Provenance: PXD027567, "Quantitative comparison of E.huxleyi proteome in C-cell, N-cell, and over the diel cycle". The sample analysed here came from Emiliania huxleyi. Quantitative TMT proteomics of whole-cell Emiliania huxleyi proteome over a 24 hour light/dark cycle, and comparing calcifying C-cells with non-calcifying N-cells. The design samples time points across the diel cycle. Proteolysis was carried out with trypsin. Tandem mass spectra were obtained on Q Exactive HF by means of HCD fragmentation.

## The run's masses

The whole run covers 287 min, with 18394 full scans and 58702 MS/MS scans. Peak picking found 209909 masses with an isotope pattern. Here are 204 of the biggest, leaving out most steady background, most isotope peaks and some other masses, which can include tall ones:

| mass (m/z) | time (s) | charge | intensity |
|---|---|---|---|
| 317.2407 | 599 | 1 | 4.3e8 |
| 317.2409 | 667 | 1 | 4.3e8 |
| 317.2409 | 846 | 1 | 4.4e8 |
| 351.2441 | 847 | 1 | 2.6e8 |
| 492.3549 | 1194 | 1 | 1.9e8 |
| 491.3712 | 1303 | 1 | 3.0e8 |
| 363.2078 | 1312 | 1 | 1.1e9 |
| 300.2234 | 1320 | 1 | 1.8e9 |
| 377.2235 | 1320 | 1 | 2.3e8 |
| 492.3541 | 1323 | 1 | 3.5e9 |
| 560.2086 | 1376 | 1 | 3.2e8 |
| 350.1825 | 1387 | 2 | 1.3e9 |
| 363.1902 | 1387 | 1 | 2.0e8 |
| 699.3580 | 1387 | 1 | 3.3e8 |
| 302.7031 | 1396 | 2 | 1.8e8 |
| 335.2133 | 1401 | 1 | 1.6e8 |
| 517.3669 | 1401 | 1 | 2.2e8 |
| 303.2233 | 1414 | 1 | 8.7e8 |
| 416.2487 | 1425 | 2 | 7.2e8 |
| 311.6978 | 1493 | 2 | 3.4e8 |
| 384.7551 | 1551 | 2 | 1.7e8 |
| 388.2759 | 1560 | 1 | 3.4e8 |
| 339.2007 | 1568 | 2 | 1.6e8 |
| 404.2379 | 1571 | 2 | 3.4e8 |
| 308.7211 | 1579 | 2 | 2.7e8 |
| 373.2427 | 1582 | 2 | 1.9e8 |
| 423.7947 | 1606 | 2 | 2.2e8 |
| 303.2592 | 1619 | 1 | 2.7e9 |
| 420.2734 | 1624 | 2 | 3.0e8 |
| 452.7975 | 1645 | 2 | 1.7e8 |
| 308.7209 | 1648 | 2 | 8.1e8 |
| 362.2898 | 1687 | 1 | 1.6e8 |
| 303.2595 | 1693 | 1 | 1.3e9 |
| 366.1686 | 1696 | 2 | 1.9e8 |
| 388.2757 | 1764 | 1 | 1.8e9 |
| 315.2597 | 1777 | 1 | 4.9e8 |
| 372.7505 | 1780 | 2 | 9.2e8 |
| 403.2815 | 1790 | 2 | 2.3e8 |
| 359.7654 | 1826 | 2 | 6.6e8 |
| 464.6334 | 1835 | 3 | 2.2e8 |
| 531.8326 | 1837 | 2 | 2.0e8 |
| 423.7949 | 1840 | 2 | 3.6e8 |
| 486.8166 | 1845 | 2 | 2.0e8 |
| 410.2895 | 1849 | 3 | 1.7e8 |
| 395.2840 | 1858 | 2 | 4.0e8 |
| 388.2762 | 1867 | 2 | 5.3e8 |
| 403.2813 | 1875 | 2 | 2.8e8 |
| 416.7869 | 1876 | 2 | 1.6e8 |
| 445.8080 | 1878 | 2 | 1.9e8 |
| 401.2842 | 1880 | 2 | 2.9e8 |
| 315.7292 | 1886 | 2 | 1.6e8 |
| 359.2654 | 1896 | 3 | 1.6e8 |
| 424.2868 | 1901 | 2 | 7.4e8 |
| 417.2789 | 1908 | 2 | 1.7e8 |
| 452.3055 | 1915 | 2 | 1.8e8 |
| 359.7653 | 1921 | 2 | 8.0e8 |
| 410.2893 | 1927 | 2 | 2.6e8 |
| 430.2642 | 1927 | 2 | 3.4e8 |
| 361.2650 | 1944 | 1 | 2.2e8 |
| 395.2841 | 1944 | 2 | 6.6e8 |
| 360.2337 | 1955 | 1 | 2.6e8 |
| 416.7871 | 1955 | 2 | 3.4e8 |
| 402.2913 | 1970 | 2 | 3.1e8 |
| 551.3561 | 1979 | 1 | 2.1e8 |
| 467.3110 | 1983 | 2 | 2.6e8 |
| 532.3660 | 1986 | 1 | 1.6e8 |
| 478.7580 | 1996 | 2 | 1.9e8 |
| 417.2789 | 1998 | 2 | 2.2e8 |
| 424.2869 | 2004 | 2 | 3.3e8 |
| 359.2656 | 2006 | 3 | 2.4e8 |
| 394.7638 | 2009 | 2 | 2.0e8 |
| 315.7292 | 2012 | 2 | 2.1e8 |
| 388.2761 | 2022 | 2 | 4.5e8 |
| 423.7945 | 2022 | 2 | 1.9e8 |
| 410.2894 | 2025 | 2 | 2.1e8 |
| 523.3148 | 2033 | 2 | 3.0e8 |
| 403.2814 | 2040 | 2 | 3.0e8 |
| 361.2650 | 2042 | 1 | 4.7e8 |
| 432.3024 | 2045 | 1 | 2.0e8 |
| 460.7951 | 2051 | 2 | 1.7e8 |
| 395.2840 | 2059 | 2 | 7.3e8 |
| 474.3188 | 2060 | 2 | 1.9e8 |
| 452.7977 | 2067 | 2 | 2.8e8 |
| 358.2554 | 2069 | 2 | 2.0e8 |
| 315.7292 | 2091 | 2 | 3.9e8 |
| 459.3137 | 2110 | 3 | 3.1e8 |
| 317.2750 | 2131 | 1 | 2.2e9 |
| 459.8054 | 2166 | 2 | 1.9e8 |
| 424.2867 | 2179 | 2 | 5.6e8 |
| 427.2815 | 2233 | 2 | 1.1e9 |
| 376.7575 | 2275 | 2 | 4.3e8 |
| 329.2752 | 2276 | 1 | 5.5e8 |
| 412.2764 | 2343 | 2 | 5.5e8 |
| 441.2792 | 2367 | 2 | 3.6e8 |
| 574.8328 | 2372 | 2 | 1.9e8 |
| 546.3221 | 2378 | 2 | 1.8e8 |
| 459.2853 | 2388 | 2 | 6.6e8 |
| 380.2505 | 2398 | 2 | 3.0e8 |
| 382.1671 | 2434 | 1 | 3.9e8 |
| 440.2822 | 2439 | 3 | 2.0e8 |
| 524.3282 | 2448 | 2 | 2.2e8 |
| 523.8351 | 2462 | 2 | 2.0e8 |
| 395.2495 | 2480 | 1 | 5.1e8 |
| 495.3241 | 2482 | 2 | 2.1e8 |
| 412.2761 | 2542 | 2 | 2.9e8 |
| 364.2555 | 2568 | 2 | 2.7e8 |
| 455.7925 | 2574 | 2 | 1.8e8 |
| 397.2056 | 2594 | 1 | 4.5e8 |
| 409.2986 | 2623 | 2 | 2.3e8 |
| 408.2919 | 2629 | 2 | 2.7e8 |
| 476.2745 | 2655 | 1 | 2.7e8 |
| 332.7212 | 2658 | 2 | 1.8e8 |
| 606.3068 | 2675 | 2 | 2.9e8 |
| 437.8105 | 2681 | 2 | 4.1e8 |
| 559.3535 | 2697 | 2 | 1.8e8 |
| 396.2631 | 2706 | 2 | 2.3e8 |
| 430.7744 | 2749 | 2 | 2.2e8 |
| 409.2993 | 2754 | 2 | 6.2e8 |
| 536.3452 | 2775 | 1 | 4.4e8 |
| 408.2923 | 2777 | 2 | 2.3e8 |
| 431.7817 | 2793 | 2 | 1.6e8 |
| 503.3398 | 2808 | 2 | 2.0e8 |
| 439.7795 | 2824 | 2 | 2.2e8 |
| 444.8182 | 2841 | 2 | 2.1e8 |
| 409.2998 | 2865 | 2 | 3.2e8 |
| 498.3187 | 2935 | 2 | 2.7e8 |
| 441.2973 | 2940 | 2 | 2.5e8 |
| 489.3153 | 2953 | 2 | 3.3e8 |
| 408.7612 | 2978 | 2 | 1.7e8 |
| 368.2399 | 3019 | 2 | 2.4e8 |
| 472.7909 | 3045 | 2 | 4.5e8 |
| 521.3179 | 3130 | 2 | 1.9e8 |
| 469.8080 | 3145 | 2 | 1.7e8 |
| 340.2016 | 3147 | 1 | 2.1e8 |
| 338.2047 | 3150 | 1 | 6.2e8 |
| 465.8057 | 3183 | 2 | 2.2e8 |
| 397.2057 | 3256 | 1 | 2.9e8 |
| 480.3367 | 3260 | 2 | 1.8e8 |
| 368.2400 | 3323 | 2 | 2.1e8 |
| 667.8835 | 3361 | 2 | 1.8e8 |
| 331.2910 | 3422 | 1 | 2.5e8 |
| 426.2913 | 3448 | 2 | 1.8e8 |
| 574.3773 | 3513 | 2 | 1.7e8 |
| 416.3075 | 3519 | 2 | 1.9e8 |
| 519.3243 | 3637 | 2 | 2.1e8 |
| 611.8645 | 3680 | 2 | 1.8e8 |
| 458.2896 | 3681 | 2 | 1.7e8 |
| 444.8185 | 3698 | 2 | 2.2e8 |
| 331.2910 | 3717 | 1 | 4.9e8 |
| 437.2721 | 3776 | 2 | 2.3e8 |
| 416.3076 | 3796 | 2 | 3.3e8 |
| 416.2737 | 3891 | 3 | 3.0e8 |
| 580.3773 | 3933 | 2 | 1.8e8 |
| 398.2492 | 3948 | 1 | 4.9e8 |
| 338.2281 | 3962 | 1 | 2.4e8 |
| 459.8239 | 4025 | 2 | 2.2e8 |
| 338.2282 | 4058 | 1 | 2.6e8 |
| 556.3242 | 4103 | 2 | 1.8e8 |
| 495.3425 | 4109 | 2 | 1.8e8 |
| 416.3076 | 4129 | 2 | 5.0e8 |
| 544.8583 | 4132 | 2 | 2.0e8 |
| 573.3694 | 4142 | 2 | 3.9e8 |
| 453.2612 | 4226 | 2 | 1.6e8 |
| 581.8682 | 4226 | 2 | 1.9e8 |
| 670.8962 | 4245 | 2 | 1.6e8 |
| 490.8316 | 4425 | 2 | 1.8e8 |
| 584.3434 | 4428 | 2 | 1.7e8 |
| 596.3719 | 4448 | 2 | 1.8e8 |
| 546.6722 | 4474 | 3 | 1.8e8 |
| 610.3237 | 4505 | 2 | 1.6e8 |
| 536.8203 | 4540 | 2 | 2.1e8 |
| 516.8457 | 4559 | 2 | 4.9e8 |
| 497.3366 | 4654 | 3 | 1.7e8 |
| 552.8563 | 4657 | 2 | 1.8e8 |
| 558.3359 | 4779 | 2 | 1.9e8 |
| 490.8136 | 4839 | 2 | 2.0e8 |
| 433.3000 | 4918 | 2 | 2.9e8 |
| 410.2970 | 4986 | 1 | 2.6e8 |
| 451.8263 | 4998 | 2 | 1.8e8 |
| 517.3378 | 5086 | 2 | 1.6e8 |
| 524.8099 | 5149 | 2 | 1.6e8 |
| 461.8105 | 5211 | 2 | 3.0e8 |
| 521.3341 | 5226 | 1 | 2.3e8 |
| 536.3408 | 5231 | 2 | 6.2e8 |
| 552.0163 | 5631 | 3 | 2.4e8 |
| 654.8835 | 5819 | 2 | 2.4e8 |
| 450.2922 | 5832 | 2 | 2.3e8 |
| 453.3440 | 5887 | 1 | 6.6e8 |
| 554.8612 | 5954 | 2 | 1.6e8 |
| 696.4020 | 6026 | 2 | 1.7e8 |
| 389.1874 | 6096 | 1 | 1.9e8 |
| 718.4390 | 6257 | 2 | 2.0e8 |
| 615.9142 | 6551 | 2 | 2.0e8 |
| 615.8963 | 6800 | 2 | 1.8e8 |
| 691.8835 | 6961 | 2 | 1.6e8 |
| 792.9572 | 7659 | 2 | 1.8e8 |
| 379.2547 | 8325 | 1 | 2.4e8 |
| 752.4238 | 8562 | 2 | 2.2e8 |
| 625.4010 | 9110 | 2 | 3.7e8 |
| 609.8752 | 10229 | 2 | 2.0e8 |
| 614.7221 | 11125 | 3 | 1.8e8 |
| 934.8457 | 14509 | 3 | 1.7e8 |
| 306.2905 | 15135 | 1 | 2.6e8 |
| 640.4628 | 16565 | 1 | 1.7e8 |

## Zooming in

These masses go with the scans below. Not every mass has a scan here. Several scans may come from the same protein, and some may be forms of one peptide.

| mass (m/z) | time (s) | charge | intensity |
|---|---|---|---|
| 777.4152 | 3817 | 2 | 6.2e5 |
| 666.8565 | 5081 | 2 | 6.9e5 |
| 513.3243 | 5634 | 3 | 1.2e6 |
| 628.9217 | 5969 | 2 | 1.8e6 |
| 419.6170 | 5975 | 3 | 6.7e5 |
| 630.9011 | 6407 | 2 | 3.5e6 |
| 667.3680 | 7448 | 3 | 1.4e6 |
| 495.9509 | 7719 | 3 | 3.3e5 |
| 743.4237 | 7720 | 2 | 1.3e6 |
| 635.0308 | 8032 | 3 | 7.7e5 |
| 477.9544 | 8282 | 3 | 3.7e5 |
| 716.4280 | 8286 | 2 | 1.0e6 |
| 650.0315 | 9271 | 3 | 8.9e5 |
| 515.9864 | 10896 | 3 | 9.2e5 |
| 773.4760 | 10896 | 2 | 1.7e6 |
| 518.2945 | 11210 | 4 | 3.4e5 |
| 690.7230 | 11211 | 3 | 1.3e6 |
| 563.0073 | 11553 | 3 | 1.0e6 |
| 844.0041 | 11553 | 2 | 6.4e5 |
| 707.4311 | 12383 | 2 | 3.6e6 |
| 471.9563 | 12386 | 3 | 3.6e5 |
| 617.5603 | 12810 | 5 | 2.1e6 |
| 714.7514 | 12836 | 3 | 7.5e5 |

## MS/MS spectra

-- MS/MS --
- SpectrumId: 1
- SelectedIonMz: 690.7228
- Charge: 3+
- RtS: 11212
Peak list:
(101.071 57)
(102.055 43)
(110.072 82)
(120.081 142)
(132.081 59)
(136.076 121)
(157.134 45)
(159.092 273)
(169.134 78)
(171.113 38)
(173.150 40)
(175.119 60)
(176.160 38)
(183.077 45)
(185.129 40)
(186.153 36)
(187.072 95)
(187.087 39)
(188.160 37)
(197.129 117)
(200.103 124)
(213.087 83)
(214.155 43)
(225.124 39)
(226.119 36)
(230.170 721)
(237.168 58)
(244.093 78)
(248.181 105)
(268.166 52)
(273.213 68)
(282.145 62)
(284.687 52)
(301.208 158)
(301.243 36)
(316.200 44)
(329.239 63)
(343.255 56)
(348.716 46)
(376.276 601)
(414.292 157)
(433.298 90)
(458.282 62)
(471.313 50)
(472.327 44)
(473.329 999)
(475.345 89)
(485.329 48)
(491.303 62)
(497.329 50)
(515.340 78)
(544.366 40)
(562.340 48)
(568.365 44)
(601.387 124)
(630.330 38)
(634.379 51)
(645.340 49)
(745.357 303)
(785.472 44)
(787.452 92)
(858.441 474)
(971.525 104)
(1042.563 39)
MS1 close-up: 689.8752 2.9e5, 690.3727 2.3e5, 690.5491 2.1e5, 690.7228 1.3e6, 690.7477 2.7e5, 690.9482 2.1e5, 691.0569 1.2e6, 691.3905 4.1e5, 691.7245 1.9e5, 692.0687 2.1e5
Plausible peptides: {"[TMT6plex]-VEGDDLLAQIGEGAPK[TMT6plex]": 0.99}
Matched peaks:
immonium Q: 101.071
immonium E: 102.055
internal LA-CO: 157.134
internal IG: 171.113
internal LA: 185.129
internal EG: 187.072
internal AQ: 200.103
internal GAP: 226.119
cleaved tag: 230.170
y2++: 237.168
internal GEG: 244.093
a1: 301.243
b1: 329.239
y1: 376.276
b2: 458.282
y2: 473.329
y3: 544.366
y4: 601.387
b4: 630.330
b5: 745.357
y6: 787.452
b6: 858.441
b7: 971.525
b8: 1042.563

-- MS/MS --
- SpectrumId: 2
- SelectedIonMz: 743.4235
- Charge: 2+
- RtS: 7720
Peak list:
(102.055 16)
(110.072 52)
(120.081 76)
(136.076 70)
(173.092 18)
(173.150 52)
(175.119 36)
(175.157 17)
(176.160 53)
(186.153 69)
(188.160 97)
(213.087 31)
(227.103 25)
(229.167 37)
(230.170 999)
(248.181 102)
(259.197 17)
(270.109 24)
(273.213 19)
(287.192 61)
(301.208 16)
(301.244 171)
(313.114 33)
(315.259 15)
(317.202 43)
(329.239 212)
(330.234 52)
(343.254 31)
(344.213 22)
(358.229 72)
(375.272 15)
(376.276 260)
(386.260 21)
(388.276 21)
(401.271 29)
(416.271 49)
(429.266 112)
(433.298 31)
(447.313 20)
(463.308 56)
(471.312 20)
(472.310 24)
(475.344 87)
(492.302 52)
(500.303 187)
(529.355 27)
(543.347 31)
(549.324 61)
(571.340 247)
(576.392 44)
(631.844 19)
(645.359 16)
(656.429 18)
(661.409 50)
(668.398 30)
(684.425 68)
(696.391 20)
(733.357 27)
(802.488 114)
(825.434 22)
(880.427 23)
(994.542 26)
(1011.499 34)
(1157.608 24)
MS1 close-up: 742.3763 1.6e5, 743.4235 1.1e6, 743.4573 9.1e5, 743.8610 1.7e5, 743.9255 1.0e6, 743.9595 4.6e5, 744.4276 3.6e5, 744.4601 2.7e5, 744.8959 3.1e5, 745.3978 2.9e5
Plausible peptides: {"[TMT6plex]-VYGFEGEVK[TMT6plex]": 0.99}
Matched peaks:
immonium E: 102.055
immonium F: 120.081
immonium Y: 136.076
cleaved tag: 230.170
a1: 301.244
b1: 329.239
y1: 376.276
y2: 475.344
b2: 492.302
b3: 549.324
y4: 661.409
a4: 668.398
b4: 696.391
b5: 825.434
y7: 994.542
b7: 1011.499
y8: 1157.608

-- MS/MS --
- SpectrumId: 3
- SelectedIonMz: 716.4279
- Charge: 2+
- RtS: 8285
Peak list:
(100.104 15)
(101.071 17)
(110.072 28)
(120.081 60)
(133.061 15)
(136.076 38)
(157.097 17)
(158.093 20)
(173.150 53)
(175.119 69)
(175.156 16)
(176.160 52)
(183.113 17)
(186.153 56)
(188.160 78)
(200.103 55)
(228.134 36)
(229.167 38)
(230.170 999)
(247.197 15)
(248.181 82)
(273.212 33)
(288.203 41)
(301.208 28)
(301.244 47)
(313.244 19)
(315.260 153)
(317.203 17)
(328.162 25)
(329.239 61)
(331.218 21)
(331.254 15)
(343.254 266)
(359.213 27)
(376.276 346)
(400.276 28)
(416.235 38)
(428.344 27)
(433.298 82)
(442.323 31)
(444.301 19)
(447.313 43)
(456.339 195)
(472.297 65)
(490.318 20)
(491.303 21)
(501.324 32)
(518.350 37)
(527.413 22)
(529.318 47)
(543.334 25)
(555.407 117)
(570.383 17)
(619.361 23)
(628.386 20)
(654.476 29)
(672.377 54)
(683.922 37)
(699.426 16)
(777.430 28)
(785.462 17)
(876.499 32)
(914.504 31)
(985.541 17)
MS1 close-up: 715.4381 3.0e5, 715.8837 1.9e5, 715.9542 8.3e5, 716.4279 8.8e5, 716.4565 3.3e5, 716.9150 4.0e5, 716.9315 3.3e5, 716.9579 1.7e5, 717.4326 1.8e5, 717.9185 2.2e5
Plausible peptides: {"[TMT6plex]-LEAELEAAK[TMT6plex]": 0.99}
Matched peaks:
cleaved tag: 230.170
a1: 315.260
b1: 343.254
y1: 376.276
a2: 444.301
y2: 447.313
b2: 472.297
y3-NH3: 501.324
y3: 518.350
b3: 543.334
b4: 672.377
b5: 785.462
b6: 914.504
b7: 985.541

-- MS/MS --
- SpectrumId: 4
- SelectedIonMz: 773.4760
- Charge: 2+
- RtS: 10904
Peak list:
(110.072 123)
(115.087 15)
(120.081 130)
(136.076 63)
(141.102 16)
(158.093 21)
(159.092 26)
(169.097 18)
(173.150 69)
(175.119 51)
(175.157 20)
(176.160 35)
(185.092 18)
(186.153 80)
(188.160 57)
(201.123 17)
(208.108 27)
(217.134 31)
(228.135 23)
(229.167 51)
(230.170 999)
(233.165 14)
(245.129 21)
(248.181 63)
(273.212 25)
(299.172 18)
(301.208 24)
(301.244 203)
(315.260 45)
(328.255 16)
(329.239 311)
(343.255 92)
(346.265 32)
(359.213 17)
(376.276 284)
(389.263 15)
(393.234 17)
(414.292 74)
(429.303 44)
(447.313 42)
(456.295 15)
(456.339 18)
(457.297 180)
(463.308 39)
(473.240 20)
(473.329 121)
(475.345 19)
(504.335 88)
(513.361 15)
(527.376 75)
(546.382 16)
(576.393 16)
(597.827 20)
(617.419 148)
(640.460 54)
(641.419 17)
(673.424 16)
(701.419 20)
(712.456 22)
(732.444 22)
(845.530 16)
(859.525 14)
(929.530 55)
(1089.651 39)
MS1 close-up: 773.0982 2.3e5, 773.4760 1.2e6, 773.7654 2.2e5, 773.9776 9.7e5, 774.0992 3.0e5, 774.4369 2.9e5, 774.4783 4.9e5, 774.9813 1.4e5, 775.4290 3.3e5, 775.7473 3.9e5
Plausible peptides: {"[TMT6plex]-VQPFLDLGAK[TMT6plex]": 0.99}
Matched peaks:
immonium F: 120.081
cleaved tag: 230.170
a1: 301.244
b1: 329.239
y1: 376.276
a2: 429.303
y2: 447.313
b2: 457.297
internal PFLD: 473.240
y3: 504.335
y4: 617.419
a4: 673.424
b4: 701.419
y5: 732.444
y6: 845.530
b6: 929.530
y8: 1089.651

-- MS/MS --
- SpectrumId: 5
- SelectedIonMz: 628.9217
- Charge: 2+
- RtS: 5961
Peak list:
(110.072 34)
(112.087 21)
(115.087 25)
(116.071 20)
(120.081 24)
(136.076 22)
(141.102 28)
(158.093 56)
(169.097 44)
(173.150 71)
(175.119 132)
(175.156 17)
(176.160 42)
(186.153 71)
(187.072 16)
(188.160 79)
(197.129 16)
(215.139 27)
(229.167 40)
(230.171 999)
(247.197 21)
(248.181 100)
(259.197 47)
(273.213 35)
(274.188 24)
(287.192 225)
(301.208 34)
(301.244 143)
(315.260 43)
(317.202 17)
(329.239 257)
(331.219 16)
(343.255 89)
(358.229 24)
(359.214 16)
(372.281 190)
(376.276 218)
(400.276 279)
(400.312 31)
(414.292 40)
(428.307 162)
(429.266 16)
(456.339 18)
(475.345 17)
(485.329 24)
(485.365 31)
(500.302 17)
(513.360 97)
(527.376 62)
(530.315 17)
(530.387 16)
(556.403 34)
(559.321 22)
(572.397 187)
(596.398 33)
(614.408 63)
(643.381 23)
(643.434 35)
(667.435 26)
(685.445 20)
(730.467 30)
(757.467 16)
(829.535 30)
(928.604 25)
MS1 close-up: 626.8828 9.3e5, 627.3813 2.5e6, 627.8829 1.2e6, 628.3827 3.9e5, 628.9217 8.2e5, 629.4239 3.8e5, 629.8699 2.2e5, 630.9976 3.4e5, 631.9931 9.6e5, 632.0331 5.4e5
Plausible peptides: {"[TMT6plex]-VVVSAPVK[TMT6plex]": 0.99}
Matched peaks:
cleaved tag: 230.171
a1: 301.244
b1: 329.239
y1: 376.276
a2: 400.312
b2: 428.307
y2: 475.345
b3: 527.376
y3: 572.397
b4-H2O: 596.398
b4: 614.408
y4: 643.434
b5-H2O: 667.435
b5: 685.445
y5: 730.467
y6: 829.535
y7: 928.604

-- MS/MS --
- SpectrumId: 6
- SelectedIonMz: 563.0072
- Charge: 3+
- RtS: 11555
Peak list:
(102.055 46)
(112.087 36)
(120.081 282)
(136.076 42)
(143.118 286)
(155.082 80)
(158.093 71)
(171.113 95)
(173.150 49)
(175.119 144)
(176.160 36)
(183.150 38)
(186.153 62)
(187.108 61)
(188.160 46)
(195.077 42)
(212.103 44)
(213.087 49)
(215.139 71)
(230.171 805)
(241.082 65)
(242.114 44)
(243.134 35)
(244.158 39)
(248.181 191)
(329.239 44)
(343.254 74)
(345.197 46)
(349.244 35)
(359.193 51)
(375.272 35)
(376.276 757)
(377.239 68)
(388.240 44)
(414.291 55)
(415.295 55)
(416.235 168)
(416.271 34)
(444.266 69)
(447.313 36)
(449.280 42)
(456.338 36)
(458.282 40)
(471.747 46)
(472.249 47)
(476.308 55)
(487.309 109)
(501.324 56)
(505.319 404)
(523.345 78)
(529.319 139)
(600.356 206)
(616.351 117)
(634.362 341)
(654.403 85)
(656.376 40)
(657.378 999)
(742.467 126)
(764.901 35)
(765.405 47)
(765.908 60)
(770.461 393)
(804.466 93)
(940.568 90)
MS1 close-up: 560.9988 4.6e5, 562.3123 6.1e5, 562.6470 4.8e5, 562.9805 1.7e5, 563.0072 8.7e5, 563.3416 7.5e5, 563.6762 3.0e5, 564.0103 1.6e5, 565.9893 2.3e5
Plausible peptides: {"[TMT6plex]-GELAGILGIEEK[TMT6plex]": 0.99}
Matched peaks:
immonium E: 102.055
internal GI-CO: 143.118
internal GI: 171.113
internal EL-CO: 215.139
cleaved tag: 230.171
internal EL: 243.134
y2-H2O++: 244.158
y1: 376.276
a2: 388.240
b2: 416.235
y2-H2O: 487.309
a3: 501.324
y2: 505.319
b3: 529.319
b4: 600.356
y3-H2O: 616.351
y3: 634.362
b5: 657.378
a6: 742.467
b6: 770.461
y5: 804.466
b8: 940.568

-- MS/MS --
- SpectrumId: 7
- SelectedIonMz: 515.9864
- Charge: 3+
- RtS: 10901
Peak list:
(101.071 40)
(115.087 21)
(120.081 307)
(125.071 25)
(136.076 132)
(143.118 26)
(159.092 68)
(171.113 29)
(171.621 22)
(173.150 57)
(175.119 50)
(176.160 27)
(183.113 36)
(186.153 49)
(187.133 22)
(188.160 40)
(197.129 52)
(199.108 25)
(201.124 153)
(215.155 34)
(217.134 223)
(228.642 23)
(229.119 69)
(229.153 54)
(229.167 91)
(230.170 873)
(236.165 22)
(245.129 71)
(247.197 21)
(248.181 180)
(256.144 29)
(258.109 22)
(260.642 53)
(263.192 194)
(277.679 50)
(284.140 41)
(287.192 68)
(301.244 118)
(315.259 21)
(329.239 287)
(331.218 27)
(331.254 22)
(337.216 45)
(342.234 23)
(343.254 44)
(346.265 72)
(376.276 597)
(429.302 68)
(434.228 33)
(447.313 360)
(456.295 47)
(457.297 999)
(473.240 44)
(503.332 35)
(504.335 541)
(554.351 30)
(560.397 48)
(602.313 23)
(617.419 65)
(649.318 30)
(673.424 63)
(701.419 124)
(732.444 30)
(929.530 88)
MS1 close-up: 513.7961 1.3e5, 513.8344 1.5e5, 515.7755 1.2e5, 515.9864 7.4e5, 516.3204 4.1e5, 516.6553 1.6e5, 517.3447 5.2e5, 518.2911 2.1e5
The same neutral mass as scan 4, at another charge and at about the same time. Recurring here: that scan's b2, b4, b6, y1, y2, y3, y4 and y5.
Plausible peptides: {"[TMT6plex]-VQPFLDLGAK[TMT6plex]": 0.99}
Matched peaks:
immonium Q: 101.071
immonium F: 120.081
internal LG-CO: 143.118
internal LG: 171.113
internal LD-CO: 201.124
internal PF-CO: 217.134
internal LD: 229.119
cleaved tag: 230.170
internal PF: 245.129
a1: 301.244
b1: 329.239
y1: 376.276
a2: 429.302
y2: 447.313
b2: 457.297
internal PFLD: 473.240
y3: 504.335
b3: 554.351
y4: 617.419
a4: 673.424
b4: 701.419
y5: 732.444
b6: 929.530

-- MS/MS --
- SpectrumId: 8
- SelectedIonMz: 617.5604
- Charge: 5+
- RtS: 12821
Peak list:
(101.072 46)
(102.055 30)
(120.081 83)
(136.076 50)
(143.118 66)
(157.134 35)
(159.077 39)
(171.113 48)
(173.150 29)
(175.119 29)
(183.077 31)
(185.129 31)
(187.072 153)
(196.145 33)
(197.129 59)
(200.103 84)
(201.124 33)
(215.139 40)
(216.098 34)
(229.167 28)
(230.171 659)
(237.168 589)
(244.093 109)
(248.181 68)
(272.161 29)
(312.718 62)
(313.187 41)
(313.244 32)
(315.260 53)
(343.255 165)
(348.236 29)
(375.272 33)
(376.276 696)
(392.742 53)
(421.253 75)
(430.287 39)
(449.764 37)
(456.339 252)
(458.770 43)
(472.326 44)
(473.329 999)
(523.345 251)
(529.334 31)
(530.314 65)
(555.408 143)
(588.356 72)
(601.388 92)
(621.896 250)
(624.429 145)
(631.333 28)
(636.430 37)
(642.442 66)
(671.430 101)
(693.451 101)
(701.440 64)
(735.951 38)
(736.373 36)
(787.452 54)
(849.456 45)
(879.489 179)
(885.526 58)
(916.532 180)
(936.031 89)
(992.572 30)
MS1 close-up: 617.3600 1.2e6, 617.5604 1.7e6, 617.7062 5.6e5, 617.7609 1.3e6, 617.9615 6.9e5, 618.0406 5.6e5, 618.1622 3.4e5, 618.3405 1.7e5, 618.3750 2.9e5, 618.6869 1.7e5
Plausible peptides: {"[TMT6plex]-LLVSAGDK[TMT6plex]VEGDDLLAQIGEGAPK[TMT6plex] selected as M+1": 0.99}
Matched peaks:
immonium Q: 101.072
immonium E: 102.055
internal IG-CO: 143.118
internal LA-CO: 157.134
internal SA: 159.077
internal IG: 171.113
internal LA: 185.129
internal EG: 187.072
internal AQ: 200.103
internal SAG: 216.098
cleaved tag: 230.171
y2++: 237.168
internal AGD: 244.093
internal LAQ: 313.187
a1: 315.260
b1: 343.255
y1: 376.276
b2: 456.339
y2: 473.329
internal GDK[TMT6plex]: 530.314
b3: 555.408
y4: 601.388
b8++: 621.896
b4-H2O: 624.429
b4: 642.442
b9++: 671.430
b10++: 735.951
y6: 787.452
b13++: 879.489
b7: 885.526
b14++: 936.031
b15++: 992.572

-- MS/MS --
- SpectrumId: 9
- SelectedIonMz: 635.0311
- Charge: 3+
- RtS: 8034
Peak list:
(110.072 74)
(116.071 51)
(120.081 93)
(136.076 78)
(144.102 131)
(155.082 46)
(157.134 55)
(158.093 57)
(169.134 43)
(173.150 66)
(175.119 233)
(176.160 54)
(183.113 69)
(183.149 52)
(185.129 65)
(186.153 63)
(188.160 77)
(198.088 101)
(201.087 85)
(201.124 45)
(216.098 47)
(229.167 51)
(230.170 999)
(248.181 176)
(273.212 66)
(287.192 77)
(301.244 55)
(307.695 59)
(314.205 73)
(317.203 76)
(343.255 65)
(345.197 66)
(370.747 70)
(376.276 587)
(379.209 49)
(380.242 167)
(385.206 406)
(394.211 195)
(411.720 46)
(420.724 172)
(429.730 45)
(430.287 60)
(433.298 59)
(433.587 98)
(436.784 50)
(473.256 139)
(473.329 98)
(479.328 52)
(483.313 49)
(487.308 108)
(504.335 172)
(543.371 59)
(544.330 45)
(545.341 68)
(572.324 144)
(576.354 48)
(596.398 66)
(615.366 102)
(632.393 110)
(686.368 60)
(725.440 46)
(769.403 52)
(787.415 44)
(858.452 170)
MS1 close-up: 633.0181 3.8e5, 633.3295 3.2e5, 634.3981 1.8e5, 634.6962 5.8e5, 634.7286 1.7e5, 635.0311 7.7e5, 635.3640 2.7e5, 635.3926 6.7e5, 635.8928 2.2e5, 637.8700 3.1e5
Plausible peptides: {"[TMT6plex]-DQVNTALAEVQQK[TMT6plex] selected as M+1": 0.99}
Matched peaks:
cleaved tag: 230.170
a1: 317.203
b1: 345.197
y1: 376.276
internal ALAE: 385.206
b2: 473.256
y2-NH3: 487.308
y2: 504.335
a3: 544.330
b3: 572.324
y3-NH3: 615.366
y3: 632.393
b4: 686.368
b5-H2O: 769.403
b5: 787.415
b6: 858.452

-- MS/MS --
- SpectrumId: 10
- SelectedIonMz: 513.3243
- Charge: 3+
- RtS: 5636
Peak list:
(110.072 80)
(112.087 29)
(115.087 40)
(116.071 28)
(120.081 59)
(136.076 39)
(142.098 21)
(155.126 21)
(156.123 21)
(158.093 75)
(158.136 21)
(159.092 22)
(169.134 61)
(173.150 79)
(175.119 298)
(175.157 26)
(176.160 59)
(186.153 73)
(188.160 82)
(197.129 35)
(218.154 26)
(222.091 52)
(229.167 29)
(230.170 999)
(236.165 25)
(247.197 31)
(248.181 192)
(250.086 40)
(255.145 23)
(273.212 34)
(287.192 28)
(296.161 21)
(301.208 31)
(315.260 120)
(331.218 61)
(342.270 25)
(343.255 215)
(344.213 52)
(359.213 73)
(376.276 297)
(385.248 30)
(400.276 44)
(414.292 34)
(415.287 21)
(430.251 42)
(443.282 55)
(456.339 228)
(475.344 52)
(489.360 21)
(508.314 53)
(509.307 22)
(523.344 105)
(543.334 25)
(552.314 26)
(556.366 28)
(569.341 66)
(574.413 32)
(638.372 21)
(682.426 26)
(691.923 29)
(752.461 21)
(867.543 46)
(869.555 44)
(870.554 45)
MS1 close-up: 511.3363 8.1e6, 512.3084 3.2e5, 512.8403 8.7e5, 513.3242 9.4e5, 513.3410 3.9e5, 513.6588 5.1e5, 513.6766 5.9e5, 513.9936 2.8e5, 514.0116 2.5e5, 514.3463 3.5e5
Plausible peptides: {"[TMT6plex]-EALK[TMT6plex]DFK[TMT6plex]": 0.85}
Matched peaks:
immonium F: 120.081
cleaved tag: 230.170
a1: 331.218
b1: 359.213
y1: 376.276
b2: 430.251
b5++: 508.314
y2: 523.344
b3: 543.334
y3: 638.372

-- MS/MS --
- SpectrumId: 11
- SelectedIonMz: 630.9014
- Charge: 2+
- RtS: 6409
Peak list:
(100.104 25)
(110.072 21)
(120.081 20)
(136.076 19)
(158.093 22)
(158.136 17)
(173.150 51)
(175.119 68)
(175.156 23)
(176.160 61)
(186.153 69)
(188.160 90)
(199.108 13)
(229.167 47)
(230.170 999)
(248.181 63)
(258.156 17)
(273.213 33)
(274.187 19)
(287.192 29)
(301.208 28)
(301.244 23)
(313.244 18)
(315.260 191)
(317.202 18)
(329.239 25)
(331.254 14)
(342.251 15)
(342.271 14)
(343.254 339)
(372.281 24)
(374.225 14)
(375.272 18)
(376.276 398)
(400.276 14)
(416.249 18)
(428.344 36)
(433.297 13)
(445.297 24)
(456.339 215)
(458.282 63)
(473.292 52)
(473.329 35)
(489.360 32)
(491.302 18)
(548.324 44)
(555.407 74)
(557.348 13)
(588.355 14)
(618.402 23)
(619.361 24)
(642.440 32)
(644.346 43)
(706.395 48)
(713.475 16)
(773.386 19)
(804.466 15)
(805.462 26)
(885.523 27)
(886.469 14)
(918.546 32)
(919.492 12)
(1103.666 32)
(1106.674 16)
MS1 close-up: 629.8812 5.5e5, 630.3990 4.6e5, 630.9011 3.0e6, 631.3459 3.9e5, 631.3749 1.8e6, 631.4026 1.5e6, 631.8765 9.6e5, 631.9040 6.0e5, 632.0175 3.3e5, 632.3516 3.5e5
Plausible peptides: {"[TMT6plex]-LLVSAGDK[TMT6plex]": 0.99}
Matched peaks:
cleaved tag: 230.170
a1: 315.260
b1: 343.254
y1: 376.276
a2: 428.344
b2: 456.339
y2-H2O: 473.292
y2: 491.302
y3: 548.324
b3: 555.407
y4: 619.361
b4: 642.440
y5: 706.395
b5: 713.475
y6: 805.462
b7: 885.523
y7: 918.546

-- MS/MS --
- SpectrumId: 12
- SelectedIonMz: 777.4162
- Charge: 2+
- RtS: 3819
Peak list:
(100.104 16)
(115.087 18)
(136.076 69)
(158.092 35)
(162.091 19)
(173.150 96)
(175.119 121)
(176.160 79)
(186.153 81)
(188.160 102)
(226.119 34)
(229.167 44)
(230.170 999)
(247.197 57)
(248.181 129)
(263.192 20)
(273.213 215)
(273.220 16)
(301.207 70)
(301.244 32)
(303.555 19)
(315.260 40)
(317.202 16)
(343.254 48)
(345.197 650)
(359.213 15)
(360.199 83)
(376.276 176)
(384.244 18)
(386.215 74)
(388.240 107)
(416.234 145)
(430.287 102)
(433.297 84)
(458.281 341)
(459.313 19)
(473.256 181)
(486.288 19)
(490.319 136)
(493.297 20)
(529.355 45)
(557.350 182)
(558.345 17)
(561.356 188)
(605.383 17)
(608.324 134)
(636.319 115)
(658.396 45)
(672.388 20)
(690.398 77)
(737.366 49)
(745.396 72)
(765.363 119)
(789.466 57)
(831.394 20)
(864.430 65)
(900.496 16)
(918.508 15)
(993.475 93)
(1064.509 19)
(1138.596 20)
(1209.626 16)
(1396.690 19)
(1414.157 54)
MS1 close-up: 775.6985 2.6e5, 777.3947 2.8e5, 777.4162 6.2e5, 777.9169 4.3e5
Plausible peptides: {"[TMT6plex]-DAGYEVEAGGK[TMT6plex]": 0.99}
Matched peaks:
immonium Y: 136.076
cleaved tag: 230.170
a1: 317.202
b1: 345.197
y1: 376.276
a2: 388.240
b2: 416.234
y2: 433.297
b3: 473.256
y3: 490.319
y4: 561.356
a4: 608.324
b4: 636.319
y5-H2O: 672.388
y5: 690.398
a5: 737.366
b5: 765.363
y6: 789.466
b6: 864.430
y7-H2O: 900.496
y7: 918.508
b7: 993.475
b8: 1064.509
y9: 1138.596
y10: 1209.626

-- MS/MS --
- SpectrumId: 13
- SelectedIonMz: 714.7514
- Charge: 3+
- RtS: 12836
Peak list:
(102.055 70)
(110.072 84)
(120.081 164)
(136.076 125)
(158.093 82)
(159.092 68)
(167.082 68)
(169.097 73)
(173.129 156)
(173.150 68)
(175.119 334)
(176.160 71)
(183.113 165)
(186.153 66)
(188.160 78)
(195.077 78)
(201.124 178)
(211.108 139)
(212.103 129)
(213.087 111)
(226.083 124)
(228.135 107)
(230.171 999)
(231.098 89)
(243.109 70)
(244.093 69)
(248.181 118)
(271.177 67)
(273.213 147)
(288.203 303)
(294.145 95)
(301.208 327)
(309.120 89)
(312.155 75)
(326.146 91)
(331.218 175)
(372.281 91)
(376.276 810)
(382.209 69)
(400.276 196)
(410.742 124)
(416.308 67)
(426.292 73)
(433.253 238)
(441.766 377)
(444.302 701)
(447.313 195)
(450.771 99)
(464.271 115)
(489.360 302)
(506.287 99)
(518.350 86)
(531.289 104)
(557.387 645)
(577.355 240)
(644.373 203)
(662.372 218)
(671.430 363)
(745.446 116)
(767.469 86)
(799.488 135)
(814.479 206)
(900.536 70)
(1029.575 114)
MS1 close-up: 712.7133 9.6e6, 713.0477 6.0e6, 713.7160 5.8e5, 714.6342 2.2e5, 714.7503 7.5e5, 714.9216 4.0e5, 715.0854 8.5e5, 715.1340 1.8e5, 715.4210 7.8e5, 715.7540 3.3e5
Plausible peptides: {"[TMT6plex]-TLLNQTEVTVVAINELR": 0.99}
Matched peaks:
immonium E: 102.055
y1-NH3: 158.093
y1: 175.119
cleaved tag: 230.171
y2-NH3: 271.177
y2: 288.203
b1: 331.218
a2: 416.308
b2-H2O: 426.292
b2: 444.302
y4: 531.289
b3: 557.387
y5: 644.373
b4: 671.430
b5: 799.488
y7: 814.479
b6: 900.536
b7: 1029.575

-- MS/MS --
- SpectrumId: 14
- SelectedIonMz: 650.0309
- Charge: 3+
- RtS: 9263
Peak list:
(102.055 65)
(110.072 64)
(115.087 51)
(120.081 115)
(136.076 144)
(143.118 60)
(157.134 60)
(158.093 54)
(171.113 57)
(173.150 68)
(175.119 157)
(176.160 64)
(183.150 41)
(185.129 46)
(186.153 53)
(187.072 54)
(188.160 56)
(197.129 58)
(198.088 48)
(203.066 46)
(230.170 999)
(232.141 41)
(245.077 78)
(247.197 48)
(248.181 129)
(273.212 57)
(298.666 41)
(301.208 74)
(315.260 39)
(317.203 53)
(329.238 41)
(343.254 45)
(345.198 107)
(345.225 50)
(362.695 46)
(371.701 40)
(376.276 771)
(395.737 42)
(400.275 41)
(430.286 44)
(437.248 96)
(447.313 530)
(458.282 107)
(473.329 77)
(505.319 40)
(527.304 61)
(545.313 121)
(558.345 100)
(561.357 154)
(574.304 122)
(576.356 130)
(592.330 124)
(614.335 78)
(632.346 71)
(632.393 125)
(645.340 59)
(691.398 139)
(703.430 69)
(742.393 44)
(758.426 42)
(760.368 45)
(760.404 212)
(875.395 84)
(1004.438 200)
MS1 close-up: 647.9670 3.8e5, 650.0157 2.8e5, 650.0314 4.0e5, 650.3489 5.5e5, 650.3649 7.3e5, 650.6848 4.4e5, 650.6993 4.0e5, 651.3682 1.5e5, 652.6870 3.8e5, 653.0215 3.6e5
Plausible peptides: {"[TMT6plex]-DLSSQLSDAVAANAK[TMT6plex]": 0.99}
Matched peaks:
cleaved tag: 230.170
a1: 317.203
b1: 345.198
y1: 376.276
a2: 430.286
y2: 447.313
b2: 458.282
b3-H2O: 527.304
b3: 545.313
y3: 561.357
b4-H2O: 614.335
b4: 632.346
y4: 632.393
y5: 703.430
b5-H2O: 742.393
b5: 760.404

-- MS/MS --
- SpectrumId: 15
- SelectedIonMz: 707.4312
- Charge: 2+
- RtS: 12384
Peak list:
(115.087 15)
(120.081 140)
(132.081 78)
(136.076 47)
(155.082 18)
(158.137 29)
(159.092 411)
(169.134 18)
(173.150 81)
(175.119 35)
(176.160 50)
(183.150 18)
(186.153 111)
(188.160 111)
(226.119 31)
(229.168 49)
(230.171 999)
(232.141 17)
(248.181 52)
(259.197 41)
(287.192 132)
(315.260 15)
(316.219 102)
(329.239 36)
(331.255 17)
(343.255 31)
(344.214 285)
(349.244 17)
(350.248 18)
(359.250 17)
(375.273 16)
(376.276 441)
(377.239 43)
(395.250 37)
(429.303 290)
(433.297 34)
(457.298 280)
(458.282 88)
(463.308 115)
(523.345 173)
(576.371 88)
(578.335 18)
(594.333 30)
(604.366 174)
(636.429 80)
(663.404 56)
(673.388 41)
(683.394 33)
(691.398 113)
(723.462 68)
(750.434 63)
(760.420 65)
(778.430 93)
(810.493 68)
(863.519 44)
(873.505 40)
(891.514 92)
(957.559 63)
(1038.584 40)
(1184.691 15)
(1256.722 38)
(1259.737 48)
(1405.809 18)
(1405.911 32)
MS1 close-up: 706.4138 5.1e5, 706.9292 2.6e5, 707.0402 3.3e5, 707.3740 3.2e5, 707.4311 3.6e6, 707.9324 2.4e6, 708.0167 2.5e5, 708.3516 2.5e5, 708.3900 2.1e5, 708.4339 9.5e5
Plausible peptides: {"[TMT6plex]-GGLFSSLFK[TMT6plex]": 0.99}
Matched peaks:
immonium F: 120.081
cleaved tag: 230.171
a1: 259.197
b1: 287.192
a2: 316.219
b2: 344.214
y1-NH3: 359.250
y1: 376.276
a3: 429.303
b3: 457.298
y2: 523.345
a4: 576.371
b4: 604.366
y3: 636.429
a5: 663.404
b5-H2O: 673.388
b5: 691.398
y4: 723.462
a6: 750.434
b6-H2O: 760.420
b6: 778.430
y5: 810.493
a7: 863.519
b7-H2O: 873.505
b7: 891.514
y6: 957.559
b8: 1038.584

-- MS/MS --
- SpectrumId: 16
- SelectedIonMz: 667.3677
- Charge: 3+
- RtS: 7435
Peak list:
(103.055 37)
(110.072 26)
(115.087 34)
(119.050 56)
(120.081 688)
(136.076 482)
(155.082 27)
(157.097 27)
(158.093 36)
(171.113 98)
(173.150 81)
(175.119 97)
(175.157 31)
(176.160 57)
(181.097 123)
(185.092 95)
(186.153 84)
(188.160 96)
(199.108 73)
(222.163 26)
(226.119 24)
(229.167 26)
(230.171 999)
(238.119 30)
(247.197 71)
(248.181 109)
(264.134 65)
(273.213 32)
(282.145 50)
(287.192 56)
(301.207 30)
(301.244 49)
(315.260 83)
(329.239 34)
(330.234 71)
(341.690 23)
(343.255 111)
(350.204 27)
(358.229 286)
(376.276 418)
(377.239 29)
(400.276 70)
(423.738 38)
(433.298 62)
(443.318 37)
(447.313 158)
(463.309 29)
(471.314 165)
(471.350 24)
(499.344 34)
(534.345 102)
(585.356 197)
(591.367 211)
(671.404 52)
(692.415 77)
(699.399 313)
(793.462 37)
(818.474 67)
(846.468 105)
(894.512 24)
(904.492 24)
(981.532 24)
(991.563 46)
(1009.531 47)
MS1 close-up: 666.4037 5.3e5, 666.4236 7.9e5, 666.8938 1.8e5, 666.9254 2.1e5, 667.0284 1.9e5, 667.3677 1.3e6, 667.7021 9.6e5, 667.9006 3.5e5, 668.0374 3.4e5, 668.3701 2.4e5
Plausible peptides: {"[TMT6plex]-GAINNFYPTTTGSAK[TMT6plex]": 0.99}
Matched peaks:
immonium F: 120.081
immonium Y: 136.076
internal PT-CO: 171.113
internal PT-H2O: 181.097
internal PT: 199.108
cleaved tag: 230.171
b1: 287.192
a2: 330.234
b2: 358.229
y1: 376.276
a3: 443.318
y2: 447.313
b3: 471.314
y3: 534.345
b4: 585.356
y4: 591.367
a5: 671.404
y5: 692.415
b5: 699.399
y6: 793.462
a6: 818.474
b6: 846.468
y7: 894.512
a7: 981.532
y8: 991.563
b7: 1009.531

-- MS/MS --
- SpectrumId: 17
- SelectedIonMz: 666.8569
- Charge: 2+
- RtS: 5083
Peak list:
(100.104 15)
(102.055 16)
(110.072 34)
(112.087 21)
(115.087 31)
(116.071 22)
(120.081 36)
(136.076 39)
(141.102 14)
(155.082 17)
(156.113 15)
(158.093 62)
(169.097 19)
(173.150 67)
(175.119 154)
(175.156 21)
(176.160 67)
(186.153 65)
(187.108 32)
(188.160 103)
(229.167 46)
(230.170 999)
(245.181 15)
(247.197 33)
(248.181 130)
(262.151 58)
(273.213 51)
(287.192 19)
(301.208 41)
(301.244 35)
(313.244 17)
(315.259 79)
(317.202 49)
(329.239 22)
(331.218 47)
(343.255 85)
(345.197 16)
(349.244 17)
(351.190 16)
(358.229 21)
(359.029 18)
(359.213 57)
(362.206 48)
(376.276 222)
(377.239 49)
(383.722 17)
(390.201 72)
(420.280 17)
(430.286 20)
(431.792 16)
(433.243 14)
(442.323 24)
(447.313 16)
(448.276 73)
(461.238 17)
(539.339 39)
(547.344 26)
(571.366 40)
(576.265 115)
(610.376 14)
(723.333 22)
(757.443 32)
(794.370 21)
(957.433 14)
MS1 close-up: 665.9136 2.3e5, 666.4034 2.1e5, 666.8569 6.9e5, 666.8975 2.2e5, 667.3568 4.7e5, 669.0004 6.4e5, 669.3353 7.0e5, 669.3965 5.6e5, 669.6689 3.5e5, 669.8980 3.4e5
Plausible peptides: {"[TMT6plex]-C[Carbamidomethyl]ADFAYK[TMT6plex]": 0.99}
Matched peaks:
immonium F: 120.081
immonium Y: 136.076
cleaved tag: 230.170
a1: 362.206
y1: 376.276
b1: 390.201
a2: 433.243
b2: 461.238
y2: 539.339
b3: 576.265
y3: 610.376
b4: 723.333
y4: 757.443
b5: 794.370
b6: 957.433

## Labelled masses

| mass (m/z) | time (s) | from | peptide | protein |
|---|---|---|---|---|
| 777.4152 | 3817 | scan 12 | [TMT6plex]-DAGYEVEAGGK[TMT6plex] | Serine/threonine specific protein phosphatases domain-containing protein (R1D915) |
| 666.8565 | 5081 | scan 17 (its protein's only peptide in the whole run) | [TMT6plex]-C[Carbamidomethyl]ADFAYK[TMT6plex] | Atg8b (rests on one peptide) |
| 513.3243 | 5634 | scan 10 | [TMT6plex]-EALK[TMT6plex]DFK[TMT6plex] | Serine/threonine specific protein phosphatases domain-containing protein (R1D915) |
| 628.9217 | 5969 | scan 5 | [TMT6plex]-VVVSAPVK[TMT6plex] | GAP1 |
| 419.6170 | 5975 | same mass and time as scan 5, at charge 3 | [TMT6plex]-VVVSAPVK[TMT6plex] | GAP1 |
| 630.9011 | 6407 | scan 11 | [TMT6plex]-LLVSAGDK[TMT6plex] | pyruvate carboxylase (A0A7S3SBE0) |
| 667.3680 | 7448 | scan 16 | [TMT6plex]-GAINNFYPTTTGSAK[TMT6plex] | GAP1 |
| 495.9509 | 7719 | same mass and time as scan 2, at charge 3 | [TMT6plex]-VYGFEGEVK[TMT6plex] | Serine/threonine specific protein phosphatases domain-containing protein (R1D915) |
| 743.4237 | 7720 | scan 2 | [TMT6plex]-VYGFEGEVK[TMT6plex] | Serine/threonine specific protein phosphatases domain-containing protein (R1D915) |
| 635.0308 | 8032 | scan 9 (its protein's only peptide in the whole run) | [TMT6plex]-DQVNTALAEVQQK[TMT6plex] selected as M+1 | Uncharacterized protein (R1FPQ0) (rests on one peptide) |
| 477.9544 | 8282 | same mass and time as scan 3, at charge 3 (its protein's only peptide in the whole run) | [TMT6plex]-LEAELEAAK[TMT6plex] | Peptidase family M48 (R1ERN6) (rests on one peptide) |
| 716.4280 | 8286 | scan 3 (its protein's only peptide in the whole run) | [TMT6plex]-LEAELEAAK[TMT6plex] | Peptidase family M48 (R1ERN6) (rests on one peptide) |
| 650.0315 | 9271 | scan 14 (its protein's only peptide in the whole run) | [TMT6plex]-DLSSQLSDAVAANAK[TMT6plex] | Uncharacterized protein (R1FPQ0) (rests on one peptide) |
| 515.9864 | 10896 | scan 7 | [TMT6plex]-VQPFLDLGAK[TMT6plex] | GAP1 |
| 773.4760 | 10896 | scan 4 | [TMT6plex]-VQPFLDLGAK[TMT6plex] | GAP1 |
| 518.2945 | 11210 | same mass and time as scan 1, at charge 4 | [TMT6plex]-VEGDDLLAQIGEGAPK[TMT6plex] | pyruvate carboxylase (A0A7S3SBE0) |
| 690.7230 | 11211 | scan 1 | [TMT6plex]-VEGDDLLAQIGEGAPK[TMT6plex] | pyruvate carboxylase (A0A7S3SBE0) |
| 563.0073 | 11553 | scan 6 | [TMT6plex]-GELAGILGIEEK[TMT6plex] | GAP1 |
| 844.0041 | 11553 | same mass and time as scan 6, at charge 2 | [TMT6plex]-GELAGILGIEEK[TMT6plex] | GAP1 |
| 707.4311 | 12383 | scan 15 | [TMT6plex]-GGLFSSLFK[TMT6plex] | pyruvate carboxylase (A0A7S3SBE0) |
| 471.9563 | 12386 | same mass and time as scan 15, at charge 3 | [TMT6plex]-GGLFSSLFK[TMT6plex] | pyruvate carboxylase (A0A7S3SBE0) |
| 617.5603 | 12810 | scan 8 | [TMT6plex]-LLVSAGDK[TMT6plex]VEGDDLLAQIGEGAPK[TMT6plex] selected as M+1 | pyruvate carboxylase (A0A7S3SBE0) |
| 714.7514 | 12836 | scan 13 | [TMT6plex]-TLLNQTEVTVVAINELR | GAP1 |

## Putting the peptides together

- Scans 1, 8, 11 and 15: 4 peptides of pyruvate carboxylase (EHUX00137_LOCUS17370, A0A7S3SBE0). These scans cover residues 1253-1276 and 1285-1293 of its 1297 residues.
- Scans 2, 10 and 12: 3 peptides of Serine/threonine specific protein phosphatases domain-containing protein (EMIHUDRAFT_232006, R1D915). These scans cover residues 121-127, 234-242 and 353-363 of its 421 residues.
- Scans 4, 5, 6, 7, 13 and 16: 5 peptides of glyceraldehyde-3-phosphate dehydrogenase (NADP(+)) (phosphorylating) (GAP1, R1FBR5). These scans cover residues 27-43, 115-124, 126-133, 213-227 and 280-291 of its 347 residues.
- Scans 9 and 14: 2 peptides of Uncharacterized protein (EMIHUDRAFT_109642, R1FPQ0). These scans cover residues 243-257 and 274-286 of its 335 residues.